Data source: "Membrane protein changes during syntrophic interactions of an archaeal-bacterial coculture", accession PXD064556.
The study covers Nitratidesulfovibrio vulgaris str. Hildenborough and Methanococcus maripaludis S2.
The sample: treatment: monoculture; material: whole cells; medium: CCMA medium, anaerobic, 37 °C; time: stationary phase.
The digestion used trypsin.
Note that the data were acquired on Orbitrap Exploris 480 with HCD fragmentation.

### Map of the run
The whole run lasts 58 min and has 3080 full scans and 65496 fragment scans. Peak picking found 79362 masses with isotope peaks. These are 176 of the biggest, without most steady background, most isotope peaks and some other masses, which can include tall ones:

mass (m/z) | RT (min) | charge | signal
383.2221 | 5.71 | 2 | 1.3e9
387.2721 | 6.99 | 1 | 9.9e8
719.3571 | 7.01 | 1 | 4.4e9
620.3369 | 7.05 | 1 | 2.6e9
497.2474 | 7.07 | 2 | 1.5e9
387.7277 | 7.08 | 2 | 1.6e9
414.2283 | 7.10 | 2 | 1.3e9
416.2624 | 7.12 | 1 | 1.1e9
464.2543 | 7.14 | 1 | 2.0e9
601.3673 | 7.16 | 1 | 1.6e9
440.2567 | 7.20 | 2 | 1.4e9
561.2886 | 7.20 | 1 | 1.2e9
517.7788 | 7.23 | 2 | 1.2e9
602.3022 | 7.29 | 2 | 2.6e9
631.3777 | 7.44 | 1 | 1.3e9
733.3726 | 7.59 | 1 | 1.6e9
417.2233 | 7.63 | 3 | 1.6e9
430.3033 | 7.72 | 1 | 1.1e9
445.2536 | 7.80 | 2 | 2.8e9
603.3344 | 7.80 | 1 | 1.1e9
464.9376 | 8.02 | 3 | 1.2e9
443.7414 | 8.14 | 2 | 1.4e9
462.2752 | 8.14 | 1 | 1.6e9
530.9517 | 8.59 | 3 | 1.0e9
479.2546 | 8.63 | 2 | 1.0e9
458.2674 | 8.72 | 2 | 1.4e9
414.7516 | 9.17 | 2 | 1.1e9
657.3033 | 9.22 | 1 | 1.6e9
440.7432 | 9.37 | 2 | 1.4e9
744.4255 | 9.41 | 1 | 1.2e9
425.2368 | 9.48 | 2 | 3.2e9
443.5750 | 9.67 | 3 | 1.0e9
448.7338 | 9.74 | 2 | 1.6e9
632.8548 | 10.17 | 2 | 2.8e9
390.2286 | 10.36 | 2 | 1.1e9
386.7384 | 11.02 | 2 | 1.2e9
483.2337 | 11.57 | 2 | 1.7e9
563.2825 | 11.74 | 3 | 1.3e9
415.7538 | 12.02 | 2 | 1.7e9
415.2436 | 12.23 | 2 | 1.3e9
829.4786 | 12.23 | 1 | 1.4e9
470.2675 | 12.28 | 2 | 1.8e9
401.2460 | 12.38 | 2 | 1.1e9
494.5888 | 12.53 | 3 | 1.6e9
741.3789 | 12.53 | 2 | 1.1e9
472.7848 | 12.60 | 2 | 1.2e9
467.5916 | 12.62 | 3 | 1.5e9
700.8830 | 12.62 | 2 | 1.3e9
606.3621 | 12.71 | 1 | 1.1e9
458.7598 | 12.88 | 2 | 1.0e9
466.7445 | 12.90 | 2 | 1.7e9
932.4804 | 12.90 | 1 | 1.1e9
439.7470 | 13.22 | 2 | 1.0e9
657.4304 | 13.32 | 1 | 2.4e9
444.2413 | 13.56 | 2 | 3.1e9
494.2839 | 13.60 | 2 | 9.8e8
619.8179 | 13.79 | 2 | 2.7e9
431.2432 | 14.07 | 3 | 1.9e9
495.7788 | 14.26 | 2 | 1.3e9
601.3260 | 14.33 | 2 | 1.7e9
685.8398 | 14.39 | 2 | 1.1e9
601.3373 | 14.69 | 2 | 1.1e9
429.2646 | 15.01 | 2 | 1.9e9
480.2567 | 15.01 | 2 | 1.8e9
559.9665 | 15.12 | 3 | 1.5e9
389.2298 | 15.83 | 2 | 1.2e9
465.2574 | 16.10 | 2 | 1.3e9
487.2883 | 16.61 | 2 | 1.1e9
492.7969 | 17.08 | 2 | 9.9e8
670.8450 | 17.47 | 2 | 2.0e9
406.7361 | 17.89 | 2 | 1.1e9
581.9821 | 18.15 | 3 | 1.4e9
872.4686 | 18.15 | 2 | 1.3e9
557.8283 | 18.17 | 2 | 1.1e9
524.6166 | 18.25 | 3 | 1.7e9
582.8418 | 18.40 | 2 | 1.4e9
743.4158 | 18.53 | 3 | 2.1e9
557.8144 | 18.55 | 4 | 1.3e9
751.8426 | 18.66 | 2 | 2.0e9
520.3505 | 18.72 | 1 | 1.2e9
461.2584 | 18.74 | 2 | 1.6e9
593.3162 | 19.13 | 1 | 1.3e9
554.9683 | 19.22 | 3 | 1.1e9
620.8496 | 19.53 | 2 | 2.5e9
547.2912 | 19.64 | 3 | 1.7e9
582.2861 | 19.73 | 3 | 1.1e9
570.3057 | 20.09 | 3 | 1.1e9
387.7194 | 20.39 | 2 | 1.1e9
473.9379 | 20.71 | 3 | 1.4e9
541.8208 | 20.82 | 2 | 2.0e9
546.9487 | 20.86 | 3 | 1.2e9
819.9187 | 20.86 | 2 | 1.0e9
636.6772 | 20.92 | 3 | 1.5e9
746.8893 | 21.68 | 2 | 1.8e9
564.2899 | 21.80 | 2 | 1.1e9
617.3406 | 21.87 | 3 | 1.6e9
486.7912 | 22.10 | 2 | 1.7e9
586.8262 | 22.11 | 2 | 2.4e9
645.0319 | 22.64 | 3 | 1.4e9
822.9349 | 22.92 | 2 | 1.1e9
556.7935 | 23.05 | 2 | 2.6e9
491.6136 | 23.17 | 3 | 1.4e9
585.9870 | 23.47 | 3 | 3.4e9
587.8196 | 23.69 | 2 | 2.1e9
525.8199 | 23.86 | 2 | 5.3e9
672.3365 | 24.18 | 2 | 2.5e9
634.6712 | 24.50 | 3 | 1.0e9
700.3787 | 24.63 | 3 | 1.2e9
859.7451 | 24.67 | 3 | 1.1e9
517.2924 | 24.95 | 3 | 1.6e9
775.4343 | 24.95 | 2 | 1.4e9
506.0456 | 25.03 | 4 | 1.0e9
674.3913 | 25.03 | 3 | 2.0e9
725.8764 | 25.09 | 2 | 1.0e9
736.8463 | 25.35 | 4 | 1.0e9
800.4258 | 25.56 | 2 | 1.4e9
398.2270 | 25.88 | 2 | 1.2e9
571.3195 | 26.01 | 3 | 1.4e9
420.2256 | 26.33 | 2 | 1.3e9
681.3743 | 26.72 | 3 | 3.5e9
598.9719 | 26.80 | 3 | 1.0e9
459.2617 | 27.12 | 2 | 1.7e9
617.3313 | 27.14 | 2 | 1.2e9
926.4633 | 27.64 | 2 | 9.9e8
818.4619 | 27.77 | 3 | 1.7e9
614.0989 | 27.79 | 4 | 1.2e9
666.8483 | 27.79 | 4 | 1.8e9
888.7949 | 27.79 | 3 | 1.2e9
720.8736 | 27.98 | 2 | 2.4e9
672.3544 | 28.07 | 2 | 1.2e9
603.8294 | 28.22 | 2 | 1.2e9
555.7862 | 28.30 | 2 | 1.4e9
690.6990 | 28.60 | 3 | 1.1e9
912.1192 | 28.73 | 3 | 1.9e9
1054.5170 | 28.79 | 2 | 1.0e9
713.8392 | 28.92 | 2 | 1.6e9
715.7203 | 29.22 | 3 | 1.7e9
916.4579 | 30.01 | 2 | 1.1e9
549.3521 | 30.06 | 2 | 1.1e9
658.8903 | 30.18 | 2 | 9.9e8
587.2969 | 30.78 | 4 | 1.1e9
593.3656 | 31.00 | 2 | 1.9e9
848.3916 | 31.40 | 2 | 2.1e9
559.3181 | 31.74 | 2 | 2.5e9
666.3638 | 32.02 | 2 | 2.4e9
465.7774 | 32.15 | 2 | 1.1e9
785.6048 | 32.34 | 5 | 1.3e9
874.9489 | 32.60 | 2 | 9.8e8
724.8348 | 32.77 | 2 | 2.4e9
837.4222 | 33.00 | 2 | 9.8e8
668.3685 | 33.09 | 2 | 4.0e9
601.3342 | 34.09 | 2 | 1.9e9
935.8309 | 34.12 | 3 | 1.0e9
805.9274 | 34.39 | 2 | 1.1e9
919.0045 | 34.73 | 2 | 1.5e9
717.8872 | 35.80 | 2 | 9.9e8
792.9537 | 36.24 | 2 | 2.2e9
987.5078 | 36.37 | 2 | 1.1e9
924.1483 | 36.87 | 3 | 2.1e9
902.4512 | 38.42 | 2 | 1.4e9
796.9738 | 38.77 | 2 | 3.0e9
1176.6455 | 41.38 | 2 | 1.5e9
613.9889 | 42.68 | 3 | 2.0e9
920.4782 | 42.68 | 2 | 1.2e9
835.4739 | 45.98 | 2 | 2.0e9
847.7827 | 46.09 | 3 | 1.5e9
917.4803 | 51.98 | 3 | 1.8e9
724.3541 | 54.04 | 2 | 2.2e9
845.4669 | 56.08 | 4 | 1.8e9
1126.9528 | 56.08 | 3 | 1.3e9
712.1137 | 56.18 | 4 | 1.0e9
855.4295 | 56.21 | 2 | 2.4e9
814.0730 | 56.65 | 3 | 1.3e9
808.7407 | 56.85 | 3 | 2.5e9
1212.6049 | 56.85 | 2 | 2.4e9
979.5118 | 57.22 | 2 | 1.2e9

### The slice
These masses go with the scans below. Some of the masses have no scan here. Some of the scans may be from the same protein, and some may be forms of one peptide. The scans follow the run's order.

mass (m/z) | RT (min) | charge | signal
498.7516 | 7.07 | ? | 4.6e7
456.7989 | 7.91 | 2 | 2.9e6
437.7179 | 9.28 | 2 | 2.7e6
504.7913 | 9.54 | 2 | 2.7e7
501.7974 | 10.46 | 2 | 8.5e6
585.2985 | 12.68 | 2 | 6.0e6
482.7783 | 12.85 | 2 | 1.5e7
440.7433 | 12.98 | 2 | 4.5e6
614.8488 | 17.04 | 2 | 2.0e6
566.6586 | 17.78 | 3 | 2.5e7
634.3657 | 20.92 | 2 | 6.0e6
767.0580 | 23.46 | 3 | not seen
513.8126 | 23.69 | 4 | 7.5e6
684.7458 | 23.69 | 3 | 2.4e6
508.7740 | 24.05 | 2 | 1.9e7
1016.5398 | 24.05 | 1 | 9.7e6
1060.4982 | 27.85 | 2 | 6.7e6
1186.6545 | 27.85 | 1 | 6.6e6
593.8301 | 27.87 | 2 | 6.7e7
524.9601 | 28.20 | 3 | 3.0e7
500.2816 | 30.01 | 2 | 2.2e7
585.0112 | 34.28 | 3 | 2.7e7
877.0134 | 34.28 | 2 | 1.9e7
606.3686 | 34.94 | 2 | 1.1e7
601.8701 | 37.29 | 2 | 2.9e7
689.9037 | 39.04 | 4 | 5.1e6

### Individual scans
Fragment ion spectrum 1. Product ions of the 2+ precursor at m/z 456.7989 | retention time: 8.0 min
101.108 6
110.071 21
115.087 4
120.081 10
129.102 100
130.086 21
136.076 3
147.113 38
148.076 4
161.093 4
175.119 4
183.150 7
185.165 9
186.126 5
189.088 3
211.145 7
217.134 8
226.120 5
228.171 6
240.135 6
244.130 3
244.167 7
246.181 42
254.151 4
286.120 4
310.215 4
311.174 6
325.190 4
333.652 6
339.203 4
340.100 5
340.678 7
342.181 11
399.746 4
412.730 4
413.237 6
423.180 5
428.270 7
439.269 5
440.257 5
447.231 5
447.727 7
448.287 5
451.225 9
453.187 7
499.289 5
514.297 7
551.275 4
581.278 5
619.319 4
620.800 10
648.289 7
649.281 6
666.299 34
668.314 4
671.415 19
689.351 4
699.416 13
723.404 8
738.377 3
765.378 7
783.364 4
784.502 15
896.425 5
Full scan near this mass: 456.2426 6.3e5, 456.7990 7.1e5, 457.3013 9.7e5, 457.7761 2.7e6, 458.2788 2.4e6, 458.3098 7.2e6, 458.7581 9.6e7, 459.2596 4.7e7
Suggested sequence: KLGIEKPK
Conf.: 98%
Next best: nothing close
Protein: UDP-N-acetyl-D-mannosamine dehydrogenase (wecC, Q6LZC3)
Fragment assignments: a1 (101.108), y1-H2O (129.102), y1-NH3 (130.086), y1 (147.113), y2 (244.167), parent-NH3 2+ (448.287), y6 (671.415), y7 (784.502)

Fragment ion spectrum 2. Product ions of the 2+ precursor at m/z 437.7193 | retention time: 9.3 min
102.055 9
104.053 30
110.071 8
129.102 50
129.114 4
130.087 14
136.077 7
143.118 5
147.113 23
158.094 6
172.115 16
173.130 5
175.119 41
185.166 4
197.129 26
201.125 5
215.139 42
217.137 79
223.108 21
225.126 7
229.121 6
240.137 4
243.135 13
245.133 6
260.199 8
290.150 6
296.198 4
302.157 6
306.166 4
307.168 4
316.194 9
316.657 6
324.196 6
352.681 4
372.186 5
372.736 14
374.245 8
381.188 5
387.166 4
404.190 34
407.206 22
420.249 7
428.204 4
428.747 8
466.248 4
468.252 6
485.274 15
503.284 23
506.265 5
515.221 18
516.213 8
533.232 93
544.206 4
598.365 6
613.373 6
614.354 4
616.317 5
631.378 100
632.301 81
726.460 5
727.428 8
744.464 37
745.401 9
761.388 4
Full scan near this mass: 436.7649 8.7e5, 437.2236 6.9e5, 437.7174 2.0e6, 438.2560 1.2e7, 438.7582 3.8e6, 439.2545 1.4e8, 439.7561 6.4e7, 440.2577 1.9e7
Suggested sequence: ELVENDR
Conf.: 90%
Next best: nothing close
Protein: UDP-N-acetyl-D-mannosamine dehydrogenase (wecC, Q6LZC3)
Fragment assignments: a1 (102.055), immonium R (129.114), y1-NH3 (158.094), y1 (175.119), a2 (215.139), b2-H2O (225.126), b2 (243.135), y2 (290.150), y5 2+ (316.657), b3-H2O (324.196), y3-NH3 (387.166), y3 (404.190), y4-H2O (515.221), y4 (533.232), y5 (632.301)
Probably mixed in: MIKENLK/2 at m/z 438.26, with y1 (147.113), b2 (245.133), y2 (260.199), y4 (503.284), b5 (616.317), y5 (631.378), y6 (744.464)

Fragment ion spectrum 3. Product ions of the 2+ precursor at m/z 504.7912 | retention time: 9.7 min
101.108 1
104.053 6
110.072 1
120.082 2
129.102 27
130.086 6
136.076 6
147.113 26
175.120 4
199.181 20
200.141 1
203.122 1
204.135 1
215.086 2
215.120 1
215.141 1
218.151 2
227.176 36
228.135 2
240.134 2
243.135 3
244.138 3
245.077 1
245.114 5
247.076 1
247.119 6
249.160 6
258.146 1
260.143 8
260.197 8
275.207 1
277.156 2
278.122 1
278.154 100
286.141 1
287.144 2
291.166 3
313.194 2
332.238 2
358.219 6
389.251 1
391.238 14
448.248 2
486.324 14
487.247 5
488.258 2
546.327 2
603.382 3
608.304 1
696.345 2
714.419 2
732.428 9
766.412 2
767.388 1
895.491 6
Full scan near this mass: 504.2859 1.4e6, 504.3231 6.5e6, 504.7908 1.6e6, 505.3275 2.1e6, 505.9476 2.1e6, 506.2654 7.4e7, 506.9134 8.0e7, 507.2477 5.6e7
Suggested sequence: IYETLNKK
Conf.: 50%
Next best: IYETINKK, probability 50%
Leucine and isoleucine cannot be told apart here.
Protein: UDP-N-acetyl-D-mannosamine dehydrogenase (wecC, Q6LZC3)
Fragment assignments under the best match: immonium K (101.108), y1-H2O (129.102), y1-NH3 (130.086), immonium Y (136.076), y1 (147.113), a2 (249.160), y2 (275.207), b2 (277.156), y3 (389.251), y7 2+ (448.248), y5 (603.382), y6-H2O (714.419), y6 (732.428), y7 (895.491)

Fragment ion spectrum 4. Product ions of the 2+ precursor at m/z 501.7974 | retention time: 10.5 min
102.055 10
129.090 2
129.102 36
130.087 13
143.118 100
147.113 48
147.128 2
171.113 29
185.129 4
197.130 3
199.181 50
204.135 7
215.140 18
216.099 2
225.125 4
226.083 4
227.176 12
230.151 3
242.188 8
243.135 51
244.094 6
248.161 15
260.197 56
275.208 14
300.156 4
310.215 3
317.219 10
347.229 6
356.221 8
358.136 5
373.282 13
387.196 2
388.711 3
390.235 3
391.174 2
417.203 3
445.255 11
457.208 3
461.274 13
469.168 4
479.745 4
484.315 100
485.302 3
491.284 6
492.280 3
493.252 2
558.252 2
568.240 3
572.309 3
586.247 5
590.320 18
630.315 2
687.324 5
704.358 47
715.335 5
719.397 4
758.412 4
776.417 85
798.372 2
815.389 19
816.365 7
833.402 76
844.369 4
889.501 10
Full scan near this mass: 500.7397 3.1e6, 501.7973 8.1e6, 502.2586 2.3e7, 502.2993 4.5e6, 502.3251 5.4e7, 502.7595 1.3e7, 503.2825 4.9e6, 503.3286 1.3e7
Suggested sequence: LIGEVTDKK
Conf.: 95%
Next best: nothing close
Protein: Homoserine dehydrogenase (hom, Q6LWK7)
Fragment assignments: immonium E (102.055), y1-H2O (129.102), y1-NH3 (130.087), y1 (147.113), a2 (199.181), b2 (227.176), y2 (275.208), y7 2+ (388.711), y3 (390.235), y8 2+ (445.255), y4 (491.284), y6 (719.397), y7-H2O (758.412), y7 (776.417), y8 (889.501)
Probably mixed in: GLENENVTK/2 at m/z 502.26, with b2 (171.113), y2 (248.161), b3 (300.156), y3 (347.229), y4 (461.274), y6 (704.358), y7 (833.402)

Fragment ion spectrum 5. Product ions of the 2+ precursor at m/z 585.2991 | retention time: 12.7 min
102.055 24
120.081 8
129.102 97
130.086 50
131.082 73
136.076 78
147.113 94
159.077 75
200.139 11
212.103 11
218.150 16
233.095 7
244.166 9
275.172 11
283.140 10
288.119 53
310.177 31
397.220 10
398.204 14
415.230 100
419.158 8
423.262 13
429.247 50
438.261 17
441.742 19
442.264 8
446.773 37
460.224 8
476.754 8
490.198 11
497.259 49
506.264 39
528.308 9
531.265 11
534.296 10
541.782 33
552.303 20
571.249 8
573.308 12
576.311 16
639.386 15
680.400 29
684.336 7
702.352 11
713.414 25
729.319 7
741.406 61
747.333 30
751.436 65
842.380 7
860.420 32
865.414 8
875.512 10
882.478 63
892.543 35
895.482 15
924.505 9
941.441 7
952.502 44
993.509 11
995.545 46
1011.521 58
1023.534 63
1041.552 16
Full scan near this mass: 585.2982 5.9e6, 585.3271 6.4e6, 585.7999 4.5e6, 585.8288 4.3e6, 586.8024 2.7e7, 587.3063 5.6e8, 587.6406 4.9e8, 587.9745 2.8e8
Suggested sequence: SAEMAKEIYK
Conf.: 99%
Next best: nothing close
Protein: UDP-N-acetyl-D-mannosamine dehydrogenase (wecC, Q6LZC3)
Fragment assignments: immonium E (102.055), y1-H2O (129.102), y1-NH3 (130.086), a2 (131.082), immonium Y (136.076), y1 (147.113), b2 (159.077), internal AK (200.139), b3 (288.119), y2 (310.177), b4 (419.158), y3 (423.262), y7 2+ (441.742), internal AKEI (442.264), internal EMAK (460.224), b5 (490.198), y8-H2O 2+ (497.259), y8 2+ (506.264), y4-H2O (534.296), y9 2+ (541.782), y4 (552.303), y5 (680.400), b7-H2O (729.319), b7 (747.333), y6 (751.436), b8 (860.420), y7 (882.478), y8-H2O (993.509), y8 (1011.521)

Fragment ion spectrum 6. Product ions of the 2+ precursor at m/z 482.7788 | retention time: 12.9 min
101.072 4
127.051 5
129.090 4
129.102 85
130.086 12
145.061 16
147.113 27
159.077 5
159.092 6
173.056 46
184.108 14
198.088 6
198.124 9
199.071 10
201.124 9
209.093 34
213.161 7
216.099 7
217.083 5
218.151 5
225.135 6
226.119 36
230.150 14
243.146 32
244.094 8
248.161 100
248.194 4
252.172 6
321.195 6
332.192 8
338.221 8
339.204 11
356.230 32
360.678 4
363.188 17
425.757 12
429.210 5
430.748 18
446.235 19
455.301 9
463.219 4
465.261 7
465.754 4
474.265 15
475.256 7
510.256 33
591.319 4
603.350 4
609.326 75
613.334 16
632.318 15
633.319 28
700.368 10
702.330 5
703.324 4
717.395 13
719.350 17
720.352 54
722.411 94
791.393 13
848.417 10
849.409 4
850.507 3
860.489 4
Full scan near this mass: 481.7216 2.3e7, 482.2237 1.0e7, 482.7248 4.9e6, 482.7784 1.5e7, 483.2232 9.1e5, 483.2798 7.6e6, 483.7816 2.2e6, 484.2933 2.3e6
Suggested sequence: NKIVFDTK
Conf.: 99%
Next best: nothing close
Protein: UDP-N-acetyl-D-mannosamine dehydrogenase (wecC, Q6LZC3)
Fragment assignments: y1-H2O (129.102), y1-NH3 (130.086), y1 (147.113), internal DT-H2O (199.071), internal IV (213.161), internal DT (217.083), b2-H2O (225.135), b2-NH3 (226.119), y2-H2O (230.150), b2 (243.146), y2 (248.161), b3-H2O (338.221), b3-NH3 (339.204), b3 (356.230), y3 (363.188), y7 2+ (425.757), b4 (455.301), internal VFDT (463.219), parent-NH3 2+ (474.265), internal IVFD (475.256), y4 (510.256), y5-H2O (591.319), y5 (609.326), b6-NH3 (700.368), b6 (717.395), y6 (722.411), y7 (850.507)

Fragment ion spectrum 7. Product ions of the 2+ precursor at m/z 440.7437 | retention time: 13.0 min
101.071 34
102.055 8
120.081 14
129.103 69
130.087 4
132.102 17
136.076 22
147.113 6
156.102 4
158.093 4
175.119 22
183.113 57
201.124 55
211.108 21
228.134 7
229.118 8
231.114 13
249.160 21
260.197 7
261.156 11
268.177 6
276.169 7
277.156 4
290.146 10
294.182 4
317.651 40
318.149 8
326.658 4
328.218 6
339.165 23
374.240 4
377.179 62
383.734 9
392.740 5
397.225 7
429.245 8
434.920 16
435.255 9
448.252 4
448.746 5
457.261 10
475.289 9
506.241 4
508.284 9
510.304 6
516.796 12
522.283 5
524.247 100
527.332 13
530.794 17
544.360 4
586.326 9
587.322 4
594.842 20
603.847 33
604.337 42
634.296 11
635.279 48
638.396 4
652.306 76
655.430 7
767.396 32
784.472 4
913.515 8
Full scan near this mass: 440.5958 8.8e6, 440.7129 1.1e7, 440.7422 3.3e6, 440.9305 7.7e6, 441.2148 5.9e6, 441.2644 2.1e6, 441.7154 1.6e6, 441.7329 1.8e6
Suggested sequence: IYETLNK
Conf.: 45%
Next best: IYETINK, probability 45%
Leucine and isoleucine cannot be told apart here.
Protein: UDP-N-acetyl-D-mannosamine dehydrogenase (wecC, Q6LZC3)
Fragment assignments under the best match: immonium E (102.055), y1-H2O (129.103), y1-NH3 (130.087), immonium Y (136.076), y1 (147.113), a2 (249.160), y2 (261.156), b2 (277.156), y3 (374.240), y4 (475.289), y5-H2O (586.326), y5 (604.337), y6 (767.396)

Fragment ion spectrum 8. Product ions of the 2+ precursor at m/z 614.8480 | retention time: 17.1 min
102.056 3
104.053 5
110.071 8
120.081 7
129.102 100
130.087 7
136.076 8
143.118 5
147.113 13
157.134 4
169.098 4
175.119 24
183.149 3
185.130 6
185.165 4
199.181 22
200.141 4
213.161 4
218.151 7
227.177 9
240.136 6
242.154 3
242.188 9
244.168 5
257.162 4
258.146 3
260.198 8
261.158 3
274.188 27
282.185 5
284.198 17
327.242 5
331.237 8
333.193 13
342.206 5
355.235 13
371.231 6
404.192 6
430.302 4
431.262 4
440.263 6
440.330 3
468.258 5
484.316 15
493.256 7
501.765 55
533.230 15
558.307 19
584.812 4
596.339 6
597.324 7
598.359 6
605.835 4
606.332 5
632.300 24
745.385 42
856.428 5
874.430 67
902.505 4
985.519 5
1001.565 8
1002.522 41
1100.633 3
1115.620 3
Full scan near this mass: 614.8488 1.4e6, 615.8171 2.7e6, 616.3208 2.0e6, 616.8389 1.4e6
Relative to scan 2, this peptide measures about 354.26 Da heavier. The peaks in common include scan 2's y1, y3, y4 and y5.
Suggested sequence: ILKELVENDR
Conf.: 99%
Next best: nothing close
Protein: UDP-N-acetyl-D-mannosamine dehydrogenase (wecC, Q6LZC3)
Fragment assignments: immonium E (102.056), y1 (175.119), internal LV-CO (185.165), a2 (199.181), internal LV (213.161), b2 (227.177), internal KE-H2O (240.136), internal LK (242.188), internal KE (258.146), internal LKE (371.231), y3 (404.192), b4 (484.316), y8-NH3 2+ (493.256), y8 2+ (501.765), y4 (533.230), y9 2+ (558.307), parent-NH3 2+ (606.332), y5 (632.300), y6 (745.385), y7-H2O (856.428), y7 (874.430), y8 (1002.522), y9 (1115.620)

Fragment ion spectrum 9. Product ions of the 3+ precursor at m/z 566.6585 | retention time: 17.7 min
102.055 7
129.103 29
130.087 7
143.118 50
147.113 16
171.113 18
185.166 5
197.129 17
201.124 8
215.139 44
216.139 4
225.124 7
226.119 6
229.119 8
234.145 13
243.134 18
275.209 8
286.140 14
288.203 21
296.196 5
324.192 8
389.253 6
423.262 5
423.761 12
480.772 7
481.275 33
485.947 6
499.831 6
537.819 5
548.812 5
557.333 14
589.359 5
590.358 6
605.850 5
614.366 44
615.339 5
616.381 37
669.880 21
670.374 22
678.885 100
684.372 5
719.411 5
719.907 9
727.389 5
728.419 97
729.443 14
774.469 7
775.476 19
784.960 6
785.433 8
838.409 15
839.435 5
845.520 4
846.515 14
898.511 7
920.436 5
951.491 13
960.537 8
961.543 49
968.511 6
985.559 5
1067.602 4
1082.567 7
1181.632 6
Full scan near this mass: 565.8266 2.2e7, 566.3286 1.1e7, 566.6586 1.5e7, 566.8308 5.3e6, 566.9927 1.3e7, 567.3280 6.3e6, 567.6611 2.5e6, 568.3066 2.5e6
Suggested sequence: ELVENDRIIGGINKK
Conf.: 99%
Next best: nothing close
Protein: UDP-N-acetyl-D-mannosamine dehydrogenase (wecC, Q6LZC3)
Fragment assignments: a1 (102.055), y1-H2O (129.103), y1-NH3 (130.087), y1 (147.113), internal VE-CO (201.124), a2 (215.139), b2-H2O (225.124), internal VE (229.119), b2 (243.134), y2 (275.209), b3-H2O (324.192), y3 (389.253), y13 3+ (485.947), y9 2+ (499.831), y10 2+ (557.333), y11-NH3 2+ (605.850), y11 2+ (614.366), y6 (616.381), y12-H2O 2+ (669.880), y12-NH3 2+ (670.374), y12 2+ (678.885), y13-H2O 2+ (719.411), y13-NH3 2+ (719.907), y13 2+ (728.419), y14 2+ (784.960), b7-H2O (838.409), b8-H2O (951.491)
Probably mixed in: GIDAGKLEISK/2 at m/z 565.83, with b2 (171.113), y2 (234.145), b3 (286.140), y5 (589.359), y7 (774.469), y9 (960.537)

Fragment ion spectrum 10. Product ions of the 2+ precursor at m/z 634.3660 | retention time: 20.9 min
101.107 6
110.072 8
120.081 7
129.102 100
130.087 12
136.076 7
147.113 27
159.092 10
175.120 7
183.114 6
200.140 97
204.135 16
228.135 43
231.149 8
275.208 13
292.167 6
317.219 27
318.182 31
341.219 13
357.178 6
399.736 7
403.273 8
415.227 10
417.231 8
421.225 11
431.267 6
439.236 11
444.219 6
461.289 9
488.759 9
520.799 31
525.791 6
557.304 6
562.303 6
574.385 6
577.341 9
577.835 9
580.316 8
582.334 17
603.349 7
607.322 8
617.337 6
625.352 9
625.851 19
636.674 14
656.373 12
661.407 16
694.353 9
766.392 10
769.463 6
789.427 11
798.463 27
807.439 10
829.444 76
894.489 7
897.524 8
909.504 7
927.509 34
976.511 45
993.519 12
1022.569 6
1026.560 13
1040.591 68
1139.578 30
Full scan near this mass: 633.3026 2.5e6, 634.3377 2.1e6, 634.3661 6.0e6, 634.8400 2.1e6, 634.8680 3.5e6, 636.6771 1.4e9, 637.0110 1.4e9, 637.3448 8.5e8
Suggested sequence: NILEHSLWKK
Conf.: 99%
Next best: nothing close
Protein: UDP-N-acetyl-D-mannosamine dehydrogenase (wecC, Q6LZC3)
Fragment assignments: immonium K (101.107), immonium H (110.072), y1-H2O (129.102), y1-NH3 (130.087), y1 (147.113), immonium W (159.092), a2 (200.140), b2 (228.135), y2 (275.208), b3 (341.219), y6 2+ (399.736), y3 (461.289), y8 2+ (520.799), y9 2+ (577.341), b5 (607.322), parent-H2O 2+ (625.352), parent-NH3 2+ (625.851), y5 (661.407), b6 (694.353), b7-H2O (789.427), y6 (798.463), b7 (807.439), y7-H2O (909.504), y7 (927.509), b8 (993.519), y8 (1040.591)
Probably mixed in: KYFPESEVLR/2 at m/z 634.34, with y1 (175.120), b2 (292.167), b3 (439.236), y5 (603.349), y7 (829.444), y8 (976.511), y9 (1139.578)

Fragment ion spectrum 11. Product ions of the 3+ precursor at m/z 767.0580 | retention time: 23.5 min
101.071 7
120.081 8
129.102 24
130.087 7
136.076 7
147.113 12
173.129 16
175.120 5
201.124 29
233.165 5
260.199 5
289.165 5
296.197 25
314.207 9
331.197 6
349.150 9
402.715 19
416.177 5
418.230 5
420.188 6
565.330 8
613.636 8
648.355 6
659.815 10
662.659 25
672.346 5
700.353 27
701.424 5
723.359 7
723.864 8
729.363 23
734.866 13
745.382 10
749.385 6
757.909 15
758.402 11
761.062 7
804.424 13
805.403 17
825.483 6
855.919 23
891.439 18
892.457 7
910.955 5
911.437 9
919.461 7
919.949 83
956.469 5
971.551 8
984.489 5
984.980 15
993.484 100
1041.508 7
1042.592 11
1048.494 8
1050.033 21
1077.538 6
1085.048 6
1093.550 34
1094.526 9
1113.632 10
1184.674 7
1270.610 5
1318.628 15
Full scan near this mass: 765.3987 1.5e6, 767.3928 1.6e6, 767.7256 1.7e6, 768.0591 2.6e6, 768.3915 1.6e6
Suggested sequence: ISIFGATYKGNVEDTRESPSK
Conf.: 99%
Next best: nothing close
Protein: UDP-N-acetyl-D-mannosamine dehydrogenase (wecC, Q6LZC3)
Fragment assignments: immonium F (120.081), y1-H2O (129.102), y1-NH3 (130.087), immonium Y (136.076), y1 (147.113), a2 (173.129), b2 (201.124), b3-H2O (296.197), b3 (314.207), y3 (331.197), y7 2+ (402.715), y4 (418.230), y12 2+ (659.815), y18 3+ (662.659), y19 3+ (700.353), y13 2+ (723.864), y20 3+ (729.363), parent-H2O 3+ (761.062), y7 (804.424), y14 2+ (805.403), y15 2+ (855.919), y16 2+ (891.439), y17-NH3 2+ (911.437), y17 2+ (919.949), y18-H2O 2+ (984.489), b18 2+ (984.980), y18 2+ (993.484), y19-NH3 2+ (1041.508), y9 (1048.494), y19 2+ (1050.033), y20 2+ (1093.550), y12 (1318.628)

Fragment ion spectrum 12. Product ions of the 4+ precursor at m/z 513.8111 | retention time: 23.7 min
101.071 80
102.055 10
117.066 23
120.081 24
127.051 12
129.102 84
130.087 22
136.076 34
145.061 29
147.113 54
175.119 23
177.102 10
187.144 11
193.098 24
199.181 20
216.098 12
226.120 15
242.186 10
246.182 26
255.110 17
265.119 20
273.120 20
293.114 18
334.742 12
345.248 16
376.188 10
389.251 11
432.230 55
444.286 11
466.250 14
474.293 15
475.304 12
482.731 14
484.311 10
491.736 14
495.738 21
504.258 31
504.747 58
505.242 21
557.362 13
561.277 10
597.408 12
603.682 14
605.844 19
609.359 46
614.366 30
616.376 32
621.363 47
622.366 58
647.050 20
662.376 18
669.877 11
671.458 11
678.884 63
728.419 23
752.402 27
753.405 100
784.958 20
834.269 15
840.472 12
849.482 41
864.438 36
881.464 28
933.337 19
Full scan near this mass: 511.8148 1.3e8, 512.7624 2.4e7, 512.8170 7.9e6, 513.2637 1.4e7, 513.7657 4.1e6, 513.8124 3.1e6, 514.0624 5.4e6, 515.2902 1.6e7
Compared with scan 9, this peptide measures about 354.26 Da heavier. Shared peaks include that scan's y1, y3, y6, y11 2+, y12 2+, y13 2+ and y14 2+.
Suggested sequence: ILKELVENDRIIGGINKK
Conf.: 99%
Next best: nothing close
Protein: UDP-N-acetyl-D-mannosamine dehydrogenase (wecC, Q6LZC3)
Fragment assignments: immonium E (102.055), y1-H2O (129.102), y1-NH3 (130.087), y1 (147.113), a2 (199.181), y3 (389.251), b4 (484.311), b10 2+ (605.844), y16 3+ (609.359), y11 2+ (614.366), y6 (616.376), y17 3+ (647.050), y12-H2O 2+ (669.877), y12 2+ (678.884), y13 2+ (728.419), y14 2+ (784.958), y15-H2O 2+ (840.472), y15 2+ (849.482)
Probably mixed in: GSQMFEVVK/2 at m/z 512.76, with b2 (145.061), y2 (246.182), b3 (273.120), y3 (345.248), y4 (474.293), y5 (621.363), y6 (752.402)

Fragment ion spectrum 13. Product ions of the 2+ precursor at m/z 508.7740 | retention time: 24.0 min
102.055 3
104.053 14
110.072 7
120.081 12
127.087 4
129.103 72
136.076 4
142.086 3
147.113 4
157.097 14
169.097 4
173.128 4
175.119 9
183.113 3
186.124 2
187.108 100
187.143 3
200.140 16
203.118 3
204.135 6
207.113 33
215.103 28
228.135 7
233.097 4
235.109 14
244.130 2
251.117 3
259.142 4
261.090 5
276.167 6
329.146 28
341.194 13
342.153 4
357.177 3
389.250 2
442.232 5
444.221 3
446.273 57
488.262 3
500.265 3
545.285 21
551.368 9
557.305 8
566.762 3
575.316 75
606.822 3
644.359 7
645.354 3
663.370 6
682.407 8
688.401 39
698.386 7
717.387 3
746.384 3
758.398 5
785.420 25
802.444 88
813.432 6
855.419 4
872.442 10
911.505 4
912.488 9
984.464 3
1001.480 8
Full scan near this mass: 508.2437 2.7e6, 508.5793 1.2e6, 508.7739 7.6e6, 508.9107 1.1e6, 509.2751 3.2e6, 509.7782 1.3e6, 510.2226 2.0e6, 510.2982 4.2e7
Suggested sequence: DVNLEGITR
Conf.: 99%
Next best: nothing close
Protein: Homoserine dehydrogenase (hom, Q6LWK7)
Fragment assignments: immonium E (102.055), y1 (175.119), a2 (187.108), internal NL-CO (200.140), b2 (215.103), internal NL (228.135), y2-NH3 (259.142), y2 (276.167), b3 (329.146), internal NLE (357.177), y3 (389.250), b4 (442.232), y4 (446.273), parent-NH3 2+ (500.265), y5-H2O (557.305), y5 (575.316), y6 (688.401), y7-NH3 (785.420), y7 (802.444)
Probably mixed in: GVSFMENNVGFHGK/3 at m/z 508.24, with y1 (147.113), b2 (157.097), y2 (204.135), b3 (244.130), y3 (341.194), y4 (488.262), y5 (545.285), y7 (758.398), y8 (872.442), y9 (1001.480)

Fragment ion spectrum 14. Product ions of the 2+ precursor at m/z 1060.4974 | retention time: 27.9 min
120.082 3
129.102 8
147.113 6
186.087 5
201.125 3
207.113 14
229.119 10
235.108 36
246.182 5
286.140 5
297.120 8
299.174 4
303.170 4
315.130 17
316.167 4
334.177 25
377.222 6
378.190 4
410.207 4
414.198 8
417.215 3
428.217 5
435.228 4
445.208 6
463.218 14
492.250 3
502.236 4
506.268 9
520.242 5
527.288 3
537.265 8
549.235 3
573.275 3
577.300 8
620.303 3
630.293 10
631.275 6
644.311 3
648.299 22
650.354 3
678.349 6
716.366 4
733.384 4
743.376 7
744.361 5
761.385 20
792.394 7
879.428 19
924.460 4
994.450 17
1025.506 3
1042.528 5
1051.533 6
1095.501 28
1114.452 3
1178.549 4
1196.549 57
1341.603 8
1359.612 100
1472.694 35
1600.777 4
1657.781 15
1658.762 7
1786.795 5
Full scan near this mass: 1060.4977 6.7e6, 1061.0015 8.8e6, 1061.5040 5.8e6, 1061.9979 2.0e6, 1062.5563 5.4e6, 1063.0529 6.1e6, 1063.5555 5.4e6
Suggested sequence: SFVEGQIYTTDSNTAEMVK
Conf.: 99%
Next best: nothing close
Protein: UDP-N-acetyl-D-mannosamine dehydrogenase (wecC, Q6LZC3)
Fragment assignments: immonium F (120.082), y1-H2O (129.102), y1 (147.113), internal GQ (186.087), internal VE-CO (201.125), a2 (207.113), internal VE (229.119), b2 (235.108), y2 (246.182), internal VEG (286.140), internal EGQ-H2O (297.120), internal GQI (299.174), internal EGQ (315.130), b3-H2O (316.167), b3 (334.177), y3 (377.222), internal VEGQ (414.198), internal EGQI (428.217), a4 (435.228), b4-H2O (445.208), b4 (463.218), b5-H2O (502.236), y4 (506.268), b5 (520.242), y5 (577.300), a6 (620.303), b6-H2O (630.293), b6-NH3 (631.275), b6 (648.299), y6 (678.349), a7 (733.384), b7-H2O (743.376), b7-NH3 (744.361), b7 (761.385), y7 (792.394), y8 (879.428), b8 (924.460), y9 (994.450), b9 (1025.506), y10 (1095.501), y11-H2O (1178.549), y11 (1196.549), y12-H2O (1341.603), y12 (1359.612), y13 (1472.694), y15 (1657.781)

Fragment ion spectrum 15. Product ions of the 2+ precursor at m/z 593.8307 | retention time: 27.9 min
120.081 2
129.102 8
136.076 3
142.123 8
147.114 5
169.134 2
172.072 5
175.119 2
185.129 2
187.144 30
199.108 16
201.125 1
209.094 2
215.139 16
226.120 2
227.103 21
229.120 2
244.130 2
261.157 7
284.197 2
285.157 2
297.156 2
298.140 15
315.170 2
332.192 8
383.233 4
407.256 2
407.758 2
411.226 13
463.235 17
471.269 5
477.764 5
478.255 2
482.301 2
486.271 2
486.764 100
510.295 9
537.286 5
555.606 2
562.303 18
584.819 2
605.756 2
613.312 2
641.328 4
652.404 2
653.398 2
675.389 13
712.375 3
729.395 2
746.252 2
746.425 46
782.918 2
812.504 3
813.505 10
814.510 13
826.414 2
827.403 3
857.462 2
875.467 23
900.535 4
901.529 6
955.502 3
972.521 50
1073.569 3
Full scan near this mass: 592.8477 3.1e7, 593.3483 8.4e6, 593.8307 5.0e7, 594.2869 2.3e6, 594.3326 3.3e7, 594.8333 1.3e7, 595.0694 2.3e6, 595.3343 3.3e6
Suggested sequence: ITPEALVMANK
Conf.: 99%
Next best: nothing close
Protein: Homoserine dehydrogenase (hom, Q6LWK7)
Fragment assignments: y1-H2O (129.102), y1 (147.114), internal AL (185.129), a2 (187.144), internal TP (199.108), internal PE-H2O (209.094), b2 (215.139), internal PE (227.103), y2-NH3 (244.130), y2 (261.157), a3 (284.197), internal PEA (298.140), y3-NH3 (315.170), y3 (332.192), internal PEAL (411.226), y4 (463.235), y9-NH3 2+ (478.255), y9 2+ (486.764), internal PEALV (510.295), y10 2+ (537.286), y5 (562.303), parent-H2O 2+ (584.819), y6 (675.389), y7-NH3 (729.395), y7 (746.425), y8-H2O (857.462), y8 (875.467), y9-NH3 (955.502), y9 (972.521), y10 (1073.569)

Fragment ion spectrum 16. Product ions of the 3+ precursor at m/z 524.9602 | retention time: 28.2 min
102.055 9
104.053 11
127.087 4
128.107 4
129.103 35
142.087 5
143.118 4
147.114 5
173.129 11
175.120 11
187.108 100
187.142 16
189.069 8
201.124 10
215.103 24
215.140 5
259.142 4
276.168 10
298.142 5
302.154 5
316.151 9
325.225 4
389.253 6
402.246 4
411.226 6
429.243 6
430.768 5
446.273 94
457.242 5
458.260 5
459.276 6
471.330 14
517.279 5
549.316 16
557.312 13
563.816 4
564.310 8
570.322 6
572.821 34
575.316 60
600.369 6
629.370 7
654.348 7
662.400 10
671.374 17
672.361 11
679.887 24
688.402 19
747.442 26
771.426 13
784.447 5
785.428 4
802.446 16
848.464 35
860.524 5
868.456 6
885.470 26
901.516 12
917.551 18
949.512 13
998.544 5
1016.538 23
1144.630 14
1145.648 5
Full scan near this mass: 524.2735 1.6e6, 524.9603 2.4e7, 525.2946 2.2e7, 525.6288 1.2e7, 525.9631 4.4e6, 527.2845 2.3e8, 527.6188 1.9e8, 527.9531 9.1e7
Relative to scan 13, this peptide measures about 556.33 Da heavier. Shared peaks include scan 13's b2, y1, y2, y3, y4, y5, y6 and y7. Shifted by that mass: that scan's b3 to 885.470 (b8 here), b4 to 998.544 (b9 here).
Suggested sequence: DVTIKDVNLEGITR
Conf.: 99%
Next best: nothing close
Protein: Homoserine dehydrogenase (hom, Q6LWK7)
Fragment assignments: immonium E (102.055), internal VT-CO (173.129), y1 (175.120), a2 (187.108), internal VT (201.124), b2 (215.103), internal TI (215.140), y2-NH3 (259.142), y2 (276.168), b3-H2O (298.142), b3 (316.151), y3 (389.253), b4-H2O (411.226), y4 (446.273), internal KDVN (457.242), internal TIKD (458.260), y5-H2O (557.312), y10-H2O 2+ (563.816), b10 2+ (564.310), y10 2+ (572.821), y5 (575.316), y11 2+ (629.370), b6-H2O (654.348), y6-NH3 (671.374), b6 (672.361), y12 2+ (679.887), y6 (688.402), b7 (771.426), y7-NH3 (785.428), y7 (802.446), b8 (885.470), y8 (901.516), b9 (998.544), y9 (1016.538), y10 (1144.630)

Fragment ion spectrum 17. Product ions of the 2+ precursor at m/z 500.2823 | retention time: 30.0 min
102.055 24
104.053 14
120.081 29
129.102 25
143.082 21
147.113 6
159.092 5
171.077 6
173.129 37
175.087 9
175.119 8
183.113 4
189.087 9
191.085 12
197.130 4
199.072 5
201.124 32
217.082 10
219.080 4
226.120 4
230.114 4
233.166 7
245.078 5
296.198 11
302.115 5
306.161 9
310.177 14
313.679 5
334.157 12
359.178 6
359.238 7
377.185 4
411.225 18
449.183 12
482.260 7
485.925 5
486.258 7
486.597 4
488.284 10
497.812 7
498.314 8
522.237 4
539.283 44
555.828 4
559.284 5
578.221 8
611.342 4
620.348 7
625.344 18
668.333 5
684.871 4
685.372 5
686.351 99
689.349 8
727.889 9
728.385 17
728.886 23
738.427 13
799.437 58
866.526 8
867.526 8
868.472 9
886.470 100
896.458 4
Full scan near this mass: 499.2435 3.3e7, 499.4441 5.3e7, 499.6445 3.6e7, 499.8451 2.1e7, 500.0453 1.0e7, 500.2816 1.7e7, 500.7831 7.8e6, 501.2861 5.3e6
Suggested sequence: ISIFGATYK
Conf.: 99%
Next best: nothing close
Protein: UDP-N-acetyl-D-mannosamine dehydrogenase (wecC, Q6LZC3)
Fragment assignments: immonium F (120.081), y1-H2O (129.102), y1 (147.113), a2 (173.129), b2-H2O (183.113), b2 (201.124), internal GAT (230.114), b3-H2O (296.198), y2 (310.177), internal FGAT (377.185), y3 (411.225), y4 (482.260), y5 (539.283), y6 (686.351), y7 (799.437), y8 (886.470)
Probably mixed in: FWDEIESMSEEDKKIHEAIR/5 at m/z 499.24, with y1 (175.119), b2 (334.157), y3 (359.238), b3 (449.183), y4 (488.284), b4 (578.221), y5 (625.344), y6 (738.427), y7 (866.526)

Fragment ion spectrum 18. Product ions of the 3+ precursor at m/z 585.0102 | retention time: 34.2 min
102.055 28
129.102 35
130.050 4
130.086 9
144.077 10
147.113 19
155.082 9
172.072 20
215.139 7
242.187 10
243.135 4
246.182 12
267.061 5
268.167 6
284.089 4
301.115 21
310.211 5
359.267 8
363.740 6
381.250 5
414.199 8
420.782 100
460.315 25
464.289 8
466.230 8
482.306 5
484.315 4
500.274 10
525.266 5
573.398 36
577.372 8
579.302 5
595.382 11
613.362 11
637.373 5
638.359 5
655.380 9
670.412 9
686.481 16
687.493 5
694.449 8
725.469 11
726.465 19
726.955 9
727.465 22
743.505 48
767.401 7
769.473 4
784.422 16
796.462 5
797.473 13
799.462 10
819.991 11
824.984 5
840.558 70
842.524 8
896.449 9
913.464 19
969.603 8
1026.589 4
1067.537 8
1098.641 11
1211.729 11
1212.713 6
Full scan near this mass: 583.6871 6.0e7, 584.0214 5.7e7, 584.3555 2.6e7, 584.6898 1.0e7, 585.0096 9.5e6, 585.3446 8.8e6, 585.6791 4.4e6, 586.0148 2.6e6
Suggested sequence: NGELKIEEPGLLTLVK
Conf.: 99%
Next best: nothing close
Protein: UDP-N-acetyl-D-mannosamine dehydrogenase (wecC, Q6LZC3)
Fragment assignments: immonium E (102.055), y1-H2O (129.102), y1-NH3 (130.086), a2 (144.077), y1 (147.113), internal PG (155.082), b2 (172.072), internal LT (215.139), internal LK (242.187), internal EL (243.135), y2 (246.182), internal PGL (268.167), b3-NH3 (284.089), b3 (301.115), y3 (359.267), y7-NH3 2+ (363.740), internal PGLL (381.250), b4 (414.199), y8 2+ (420.782), y4 (460.315), internal ELKI (484.315), internal KIEE (500.274), b5-NH3 (525.266), y5 (573.398), internal PGLLTL (595.382), b6-H2O (637.373), b6-NH3 (638.359), b6 (655.380), y12 2+ (670.412), y6 (686.481), y13 2+ (726.955), y7 (743.505), b7-NH3 (767.401), b7 (784.422), y15 2+ (819.991), y8 (840.558), b8 (913.464), y9 (969.603), b10 (1067.537), y10 (1098.641), y11 (1211.729)

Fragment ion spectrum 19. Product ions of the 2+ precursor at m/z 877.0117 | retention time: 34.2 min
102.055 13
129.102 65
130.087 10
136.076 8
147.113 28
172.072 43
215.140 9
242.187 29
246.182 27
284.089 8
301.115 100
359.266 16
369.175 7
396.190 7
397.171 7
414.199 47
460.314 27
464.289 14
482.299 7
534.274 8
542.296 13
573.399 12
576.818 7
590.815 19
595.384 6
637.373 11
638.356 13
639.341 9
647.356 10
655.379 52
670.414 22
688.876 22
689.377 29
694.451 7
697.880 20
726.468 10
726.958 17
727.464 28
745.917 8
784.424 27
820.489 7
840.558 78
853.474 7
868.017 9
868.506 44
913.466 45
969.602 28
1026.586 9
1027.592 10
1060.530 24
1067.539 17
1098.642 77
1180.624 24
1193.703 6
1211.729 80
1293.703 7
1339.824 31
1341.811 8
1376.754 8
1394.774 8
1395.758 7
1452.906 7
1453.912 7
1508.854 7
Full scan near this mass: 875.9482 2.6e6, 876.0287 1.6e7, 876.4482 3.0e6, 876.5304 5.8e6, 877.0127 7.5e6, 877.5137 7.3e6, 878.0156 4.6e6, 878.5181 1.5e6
The same neutral mass as scan 18, in a different charge state and at about the same time. Shared peaks include that scan's y4, y5, y8, y9, y10, y11, y12 2+ and y13 2+.
Suggested sequence: NGELKIEEPGLLTLVK
Conf.: 99%
Next best: nothing close
Protein: UDP-N-acetyl-D-mannosamine dehydrogenase (wecC, Q6LZC3)
Fragment assignments: immonium E (102.055), y1-H2O (129.102), y1-NH3 (130.087), y1 (147.113), b2 (172.072), internal LT (215.140), internal LK (242.187), y2 (246.182), b3-NH3 (284.089), b3 (301.115), y3 (359.266), b4-H2O (396.190), b4-NH3 (397.171), b4 (414.199), y4 (460.314), internal PGLLT (482.299), b10 2+ (534.274), b5 (542.296), y5 (573.399), b11 2+ (590.815), internal PGLLTL (595.384), b6-H2O (637.373), b6-NH3 (638.356), b12 2+ (647.356), b6 (655.379), y12 2+ (670.414), b13-H2O 2+ (688.876), b13-H2O 2+ 13C (689.377), b13 2+ (697.880), y13 2+ (726.958), y13 2+ 13C (727.464), b14-NH3 2+ (745.917), b7 (784.424), y8 (840.558), b8 (913.466), y9 (969.602), b10 (1067.539), y10 (1098.642), b11 (1180.624), y11 (1211.729), b12 (1293.703), y12 (1339.824), b13-H2O (1376.754), y13 (1452.906), y13 13C (1453.912)

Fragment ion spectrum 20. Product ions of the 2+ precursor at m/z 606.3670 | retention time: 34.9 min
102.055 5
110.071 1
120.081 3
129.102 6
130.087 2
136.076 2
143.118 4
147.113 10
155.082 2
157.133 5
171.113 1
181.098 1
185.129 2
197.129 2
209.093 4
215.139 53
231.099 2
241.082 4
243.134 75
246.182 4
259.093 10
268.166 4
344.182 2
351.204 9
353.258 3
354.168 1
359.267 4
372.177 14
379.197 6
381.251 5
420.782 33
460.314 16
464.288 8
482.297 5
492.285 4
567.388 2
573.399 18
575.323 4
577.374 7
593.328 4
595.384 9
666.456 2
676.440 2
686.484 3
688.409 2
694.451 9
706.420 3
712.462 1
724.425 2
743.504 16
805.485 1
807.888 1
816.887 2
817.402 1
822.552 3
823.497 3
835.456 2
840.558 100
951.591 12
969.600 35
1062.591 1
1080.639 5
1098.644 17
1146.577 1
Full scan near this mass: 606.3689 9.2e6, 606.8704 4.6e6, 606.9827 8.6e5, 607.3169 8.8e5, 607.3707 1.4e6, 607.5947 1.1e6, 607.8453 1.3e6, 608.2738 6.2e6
Compared with scan 18, this peptide measures about 541.29 Da lighter. The peaks in common include that scan's y4, y5, y6, y7, y8, y8 2+, y9 and y10. Moved by the same mass: that scan's b7 to 243.134 (b2 here), b8 to 372.177 (b3 here).
Suggested sequence: IEEPGLLTLVK
Conf.: 99%
Next best: nothing close
Protein: UDP-N-acetyl-D-mannosamine dehydrogenase (wecC, Q6LZC3)
Fragment assignments: immonium E (102.055), y1-H2O (129.102), y1-NH3 (130.087), internal GL-CO (143.118), y1 (147.113), internal PG (155.082), internal GL (171.113), a2 (215.139), internal EE-CO (231.099), internal EE-H2O (241.082), b2 (243.134), y2 (246.182), internal EE (259.093), internal PGL (268.166), a3 (344.182), b3-H2O (354.168), y3 (359.267), b3 (372.177), internal PGLL (381.251), y8 2+ (420.782), y4 (460.314), internal PGLLT (482.297), y5 (573.399), internal PGLLTL (595.384), y6 (686.484), y7 (743.504), y8-H2O (822.552), b8-H2O (835.456), y8 (840.558), y9-H2O (951.591), y9 (969.600), y10-H2O (1080.639), y10 (1098.644)

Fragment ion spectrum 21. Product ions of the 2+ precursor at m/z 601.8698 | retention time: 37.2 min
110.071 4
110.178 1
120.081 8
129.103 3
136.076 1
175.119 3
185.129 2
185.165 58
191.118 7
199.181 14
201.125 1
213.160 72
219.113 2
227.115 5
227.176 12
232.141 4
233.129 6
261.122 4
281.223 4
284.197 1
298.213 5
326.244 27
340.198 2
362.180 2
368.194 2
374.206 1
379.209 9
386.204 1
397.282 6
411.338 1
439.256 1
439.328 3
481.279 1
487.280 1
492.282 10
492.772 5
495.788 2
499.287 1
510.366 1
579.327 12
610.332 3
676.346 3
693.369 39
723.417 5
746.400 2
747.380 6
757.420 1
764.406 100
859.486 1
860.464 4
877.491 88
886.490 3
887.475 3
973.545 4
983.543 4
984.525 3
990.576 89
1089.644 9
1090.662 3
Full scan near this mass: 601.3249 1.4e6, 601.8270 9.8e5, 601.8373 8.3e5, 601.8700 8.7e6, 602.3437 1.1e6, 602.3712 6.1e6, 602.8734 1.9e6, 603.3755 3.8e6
Suggested sequence: IVILANSIFGR
Conf.: 50%
Next best: IVILANSLFGR, probability 50%
Leucine and isoleucine cannot be told apart here.
Protein: Homoserine dehydrogenase (hom, Q6LWK7)
Fragment assignments under the best match: immonium F (120.081), y1 (175.119), internal LA (185.129), a2 (185.165), internal IL-CO (199.181), internal SI (201.125), b2 (213.160), internal IL (227.176), y2 (232.141), internal ILA (298.213), b3 (326.244), y3-NH3 (362.180), y3 (379.209), internal LANS (386.204), internal VILA (397.282), b4 (439.328), y9-NH3 2+ (487.280), y9 2+ (495.788), b5 (510.366), y5 (579.327), y6-NH3 (676.346), y6 (693.369), y7-H2O (746.400), y7-NH3 (747.380), y7 (764.406), y8-H2O (859.486), y8-NH3 (860.464), y8 (877.491), y9-NH3 (973.545), y9 (990.576), y10 (1089.644)

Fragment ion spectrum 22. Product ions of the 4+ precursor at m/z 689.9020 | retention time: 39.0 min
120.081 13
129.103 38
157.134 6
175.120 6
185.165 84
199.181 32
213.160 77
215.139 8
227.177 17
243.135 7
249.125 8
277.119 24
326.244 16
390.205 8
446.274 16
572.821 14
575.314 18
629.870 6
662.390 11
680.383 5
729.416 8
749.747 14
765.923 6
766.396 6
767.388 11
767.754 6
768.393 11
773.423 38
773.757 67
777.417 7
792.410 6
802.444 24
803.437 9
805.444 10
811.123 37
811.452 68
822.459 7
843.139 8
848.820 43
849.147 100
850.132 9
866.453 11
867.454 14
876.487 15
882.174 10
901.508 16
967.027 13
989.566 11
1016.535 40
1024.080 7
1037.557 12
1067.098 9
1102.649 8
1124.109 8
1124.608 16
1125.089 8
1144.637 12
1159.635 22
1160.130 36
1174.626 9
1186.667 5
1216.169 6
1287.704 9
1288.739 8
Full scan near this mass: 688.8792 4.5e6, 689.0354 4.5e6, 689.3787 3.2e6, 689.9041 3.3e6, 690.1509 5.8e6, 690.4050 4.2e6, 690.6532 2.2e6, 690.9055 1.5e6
Suggested sequence: IVILANSIFGRDVTIKDVNLEGITR
Conf.: 50%
Next best: IVILANSLFGRDVTIKDVNLEGITR, probability 50%
Leucine and isoleucine cannot be told apart here.
Protein: Homoserine dehydrogenase (hom, Q6LWK7)
Fragment assignments under the best match: immonium F (120.081), y1 (175.120), a2 (185.165), internal IL-CO (199.181), b2 (213.160), internal TI (215.139), internal IL (227.177), internal LE (243.135), b3 (326.244), y4 (446.274), y10 2+ (572.821), y5 (575.314), y13 2+ (729.416), y20 3+ (749.747), y21 3+ (773.423), y21 3+ 13C (773.757), y7 (802.444), y22 3+ (811.123), y22 3+ 13C (811.452), y23 3+ (848.820), y23 3+ 13C (849.147), y8 (901.508), y17 2+ (967.027), y9 (1016.535), y19 2+ (1067.098), y20 2+ (1124.109), y20 2+ 13C (1124.608), y10 (1144.637), y21 2+ (1159.635), y21 2+ 13C (1160.130), y22 2+ (1216.169)

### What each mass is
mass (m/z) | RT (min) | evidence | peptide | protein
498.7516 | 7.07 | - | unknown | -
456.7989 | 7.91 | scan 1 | KLGIEKPK | wecC
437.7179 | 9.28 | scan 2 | ELVENDR | wecC
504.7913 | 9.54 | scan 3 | IYETLNKK (I or L uncertain) | wecC
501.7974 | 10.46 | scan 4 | LIGEVTDKK | hom
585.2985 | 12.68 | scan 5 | SAEMAKEIYK | wecC
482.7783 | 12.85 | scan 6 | NKIVFDTK | wecC
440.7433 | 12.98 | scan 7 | IYETLNK (I or L uncertain) | wecC
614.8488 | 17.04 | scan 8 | ILKELVENDR | wecC
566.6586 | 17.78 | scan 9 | ELVENDRIIGGINKK | wecC
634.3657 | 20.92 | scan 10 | NILEHSLWKK | wecC
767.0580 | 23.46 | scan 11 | ISIFGATYKGNVEDTRESPSK | wecC
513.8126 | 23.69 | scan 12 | ILKELVENDRIIGGINKK | wecC
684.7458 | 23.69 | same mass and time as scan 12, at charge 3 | ILKELVENDRIIGGINKK | wecC
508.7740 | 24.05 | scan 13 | DVNLEGITR | hom
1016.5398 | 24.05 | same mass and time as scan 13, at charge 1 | DVNLEGITR | hom
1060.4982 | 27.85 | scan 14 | SFVEGQIYTTDSNTAEMVK | wecC
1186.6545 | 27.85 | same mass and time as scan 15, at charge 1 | ITPEALVMANK | hom
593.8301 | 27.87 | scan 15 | ITPEALVMANK | hom
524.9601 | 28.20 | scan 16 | DVTIKDVNLEGITR | hom
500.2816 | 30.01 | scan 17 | ISIFGATYK | wecC
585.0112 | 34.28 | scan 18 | NGELKIEEPGLLTLVK | wecC
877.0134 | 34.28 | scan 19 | NGELKIEEPGLLTLVK | wecC
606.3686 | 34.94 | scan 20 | IEEPGLLTLVK | wecC
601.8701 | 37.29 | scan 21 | IVILANSIFGR (I or L uncertain) | hom
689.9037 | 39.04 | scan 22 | IVILANSIFGRDVTIKDVNLEGITR (I or L uncertain) | hom

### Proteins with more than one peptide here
- Scans 1, 2, 3, 5, 6, 7, 8, 9, 10, 11, 12, 14, 17, 18, 19 and 20: 15 peptides of UDP-N-acetyl-D-mannosamine dehydrogenase (wecC, Q6LZC3). These scans cover residues 50-65, 139-146, 161-207, 303-331 and 397-414 of its 427 residues.
- Scans 4, 13, 15, 16, 21 and 22: 6 peptides of Homoserine dehydrogenase (hom, Q6LWK7). These scans cover residues 225-260 and 267-275 of its 337 residues.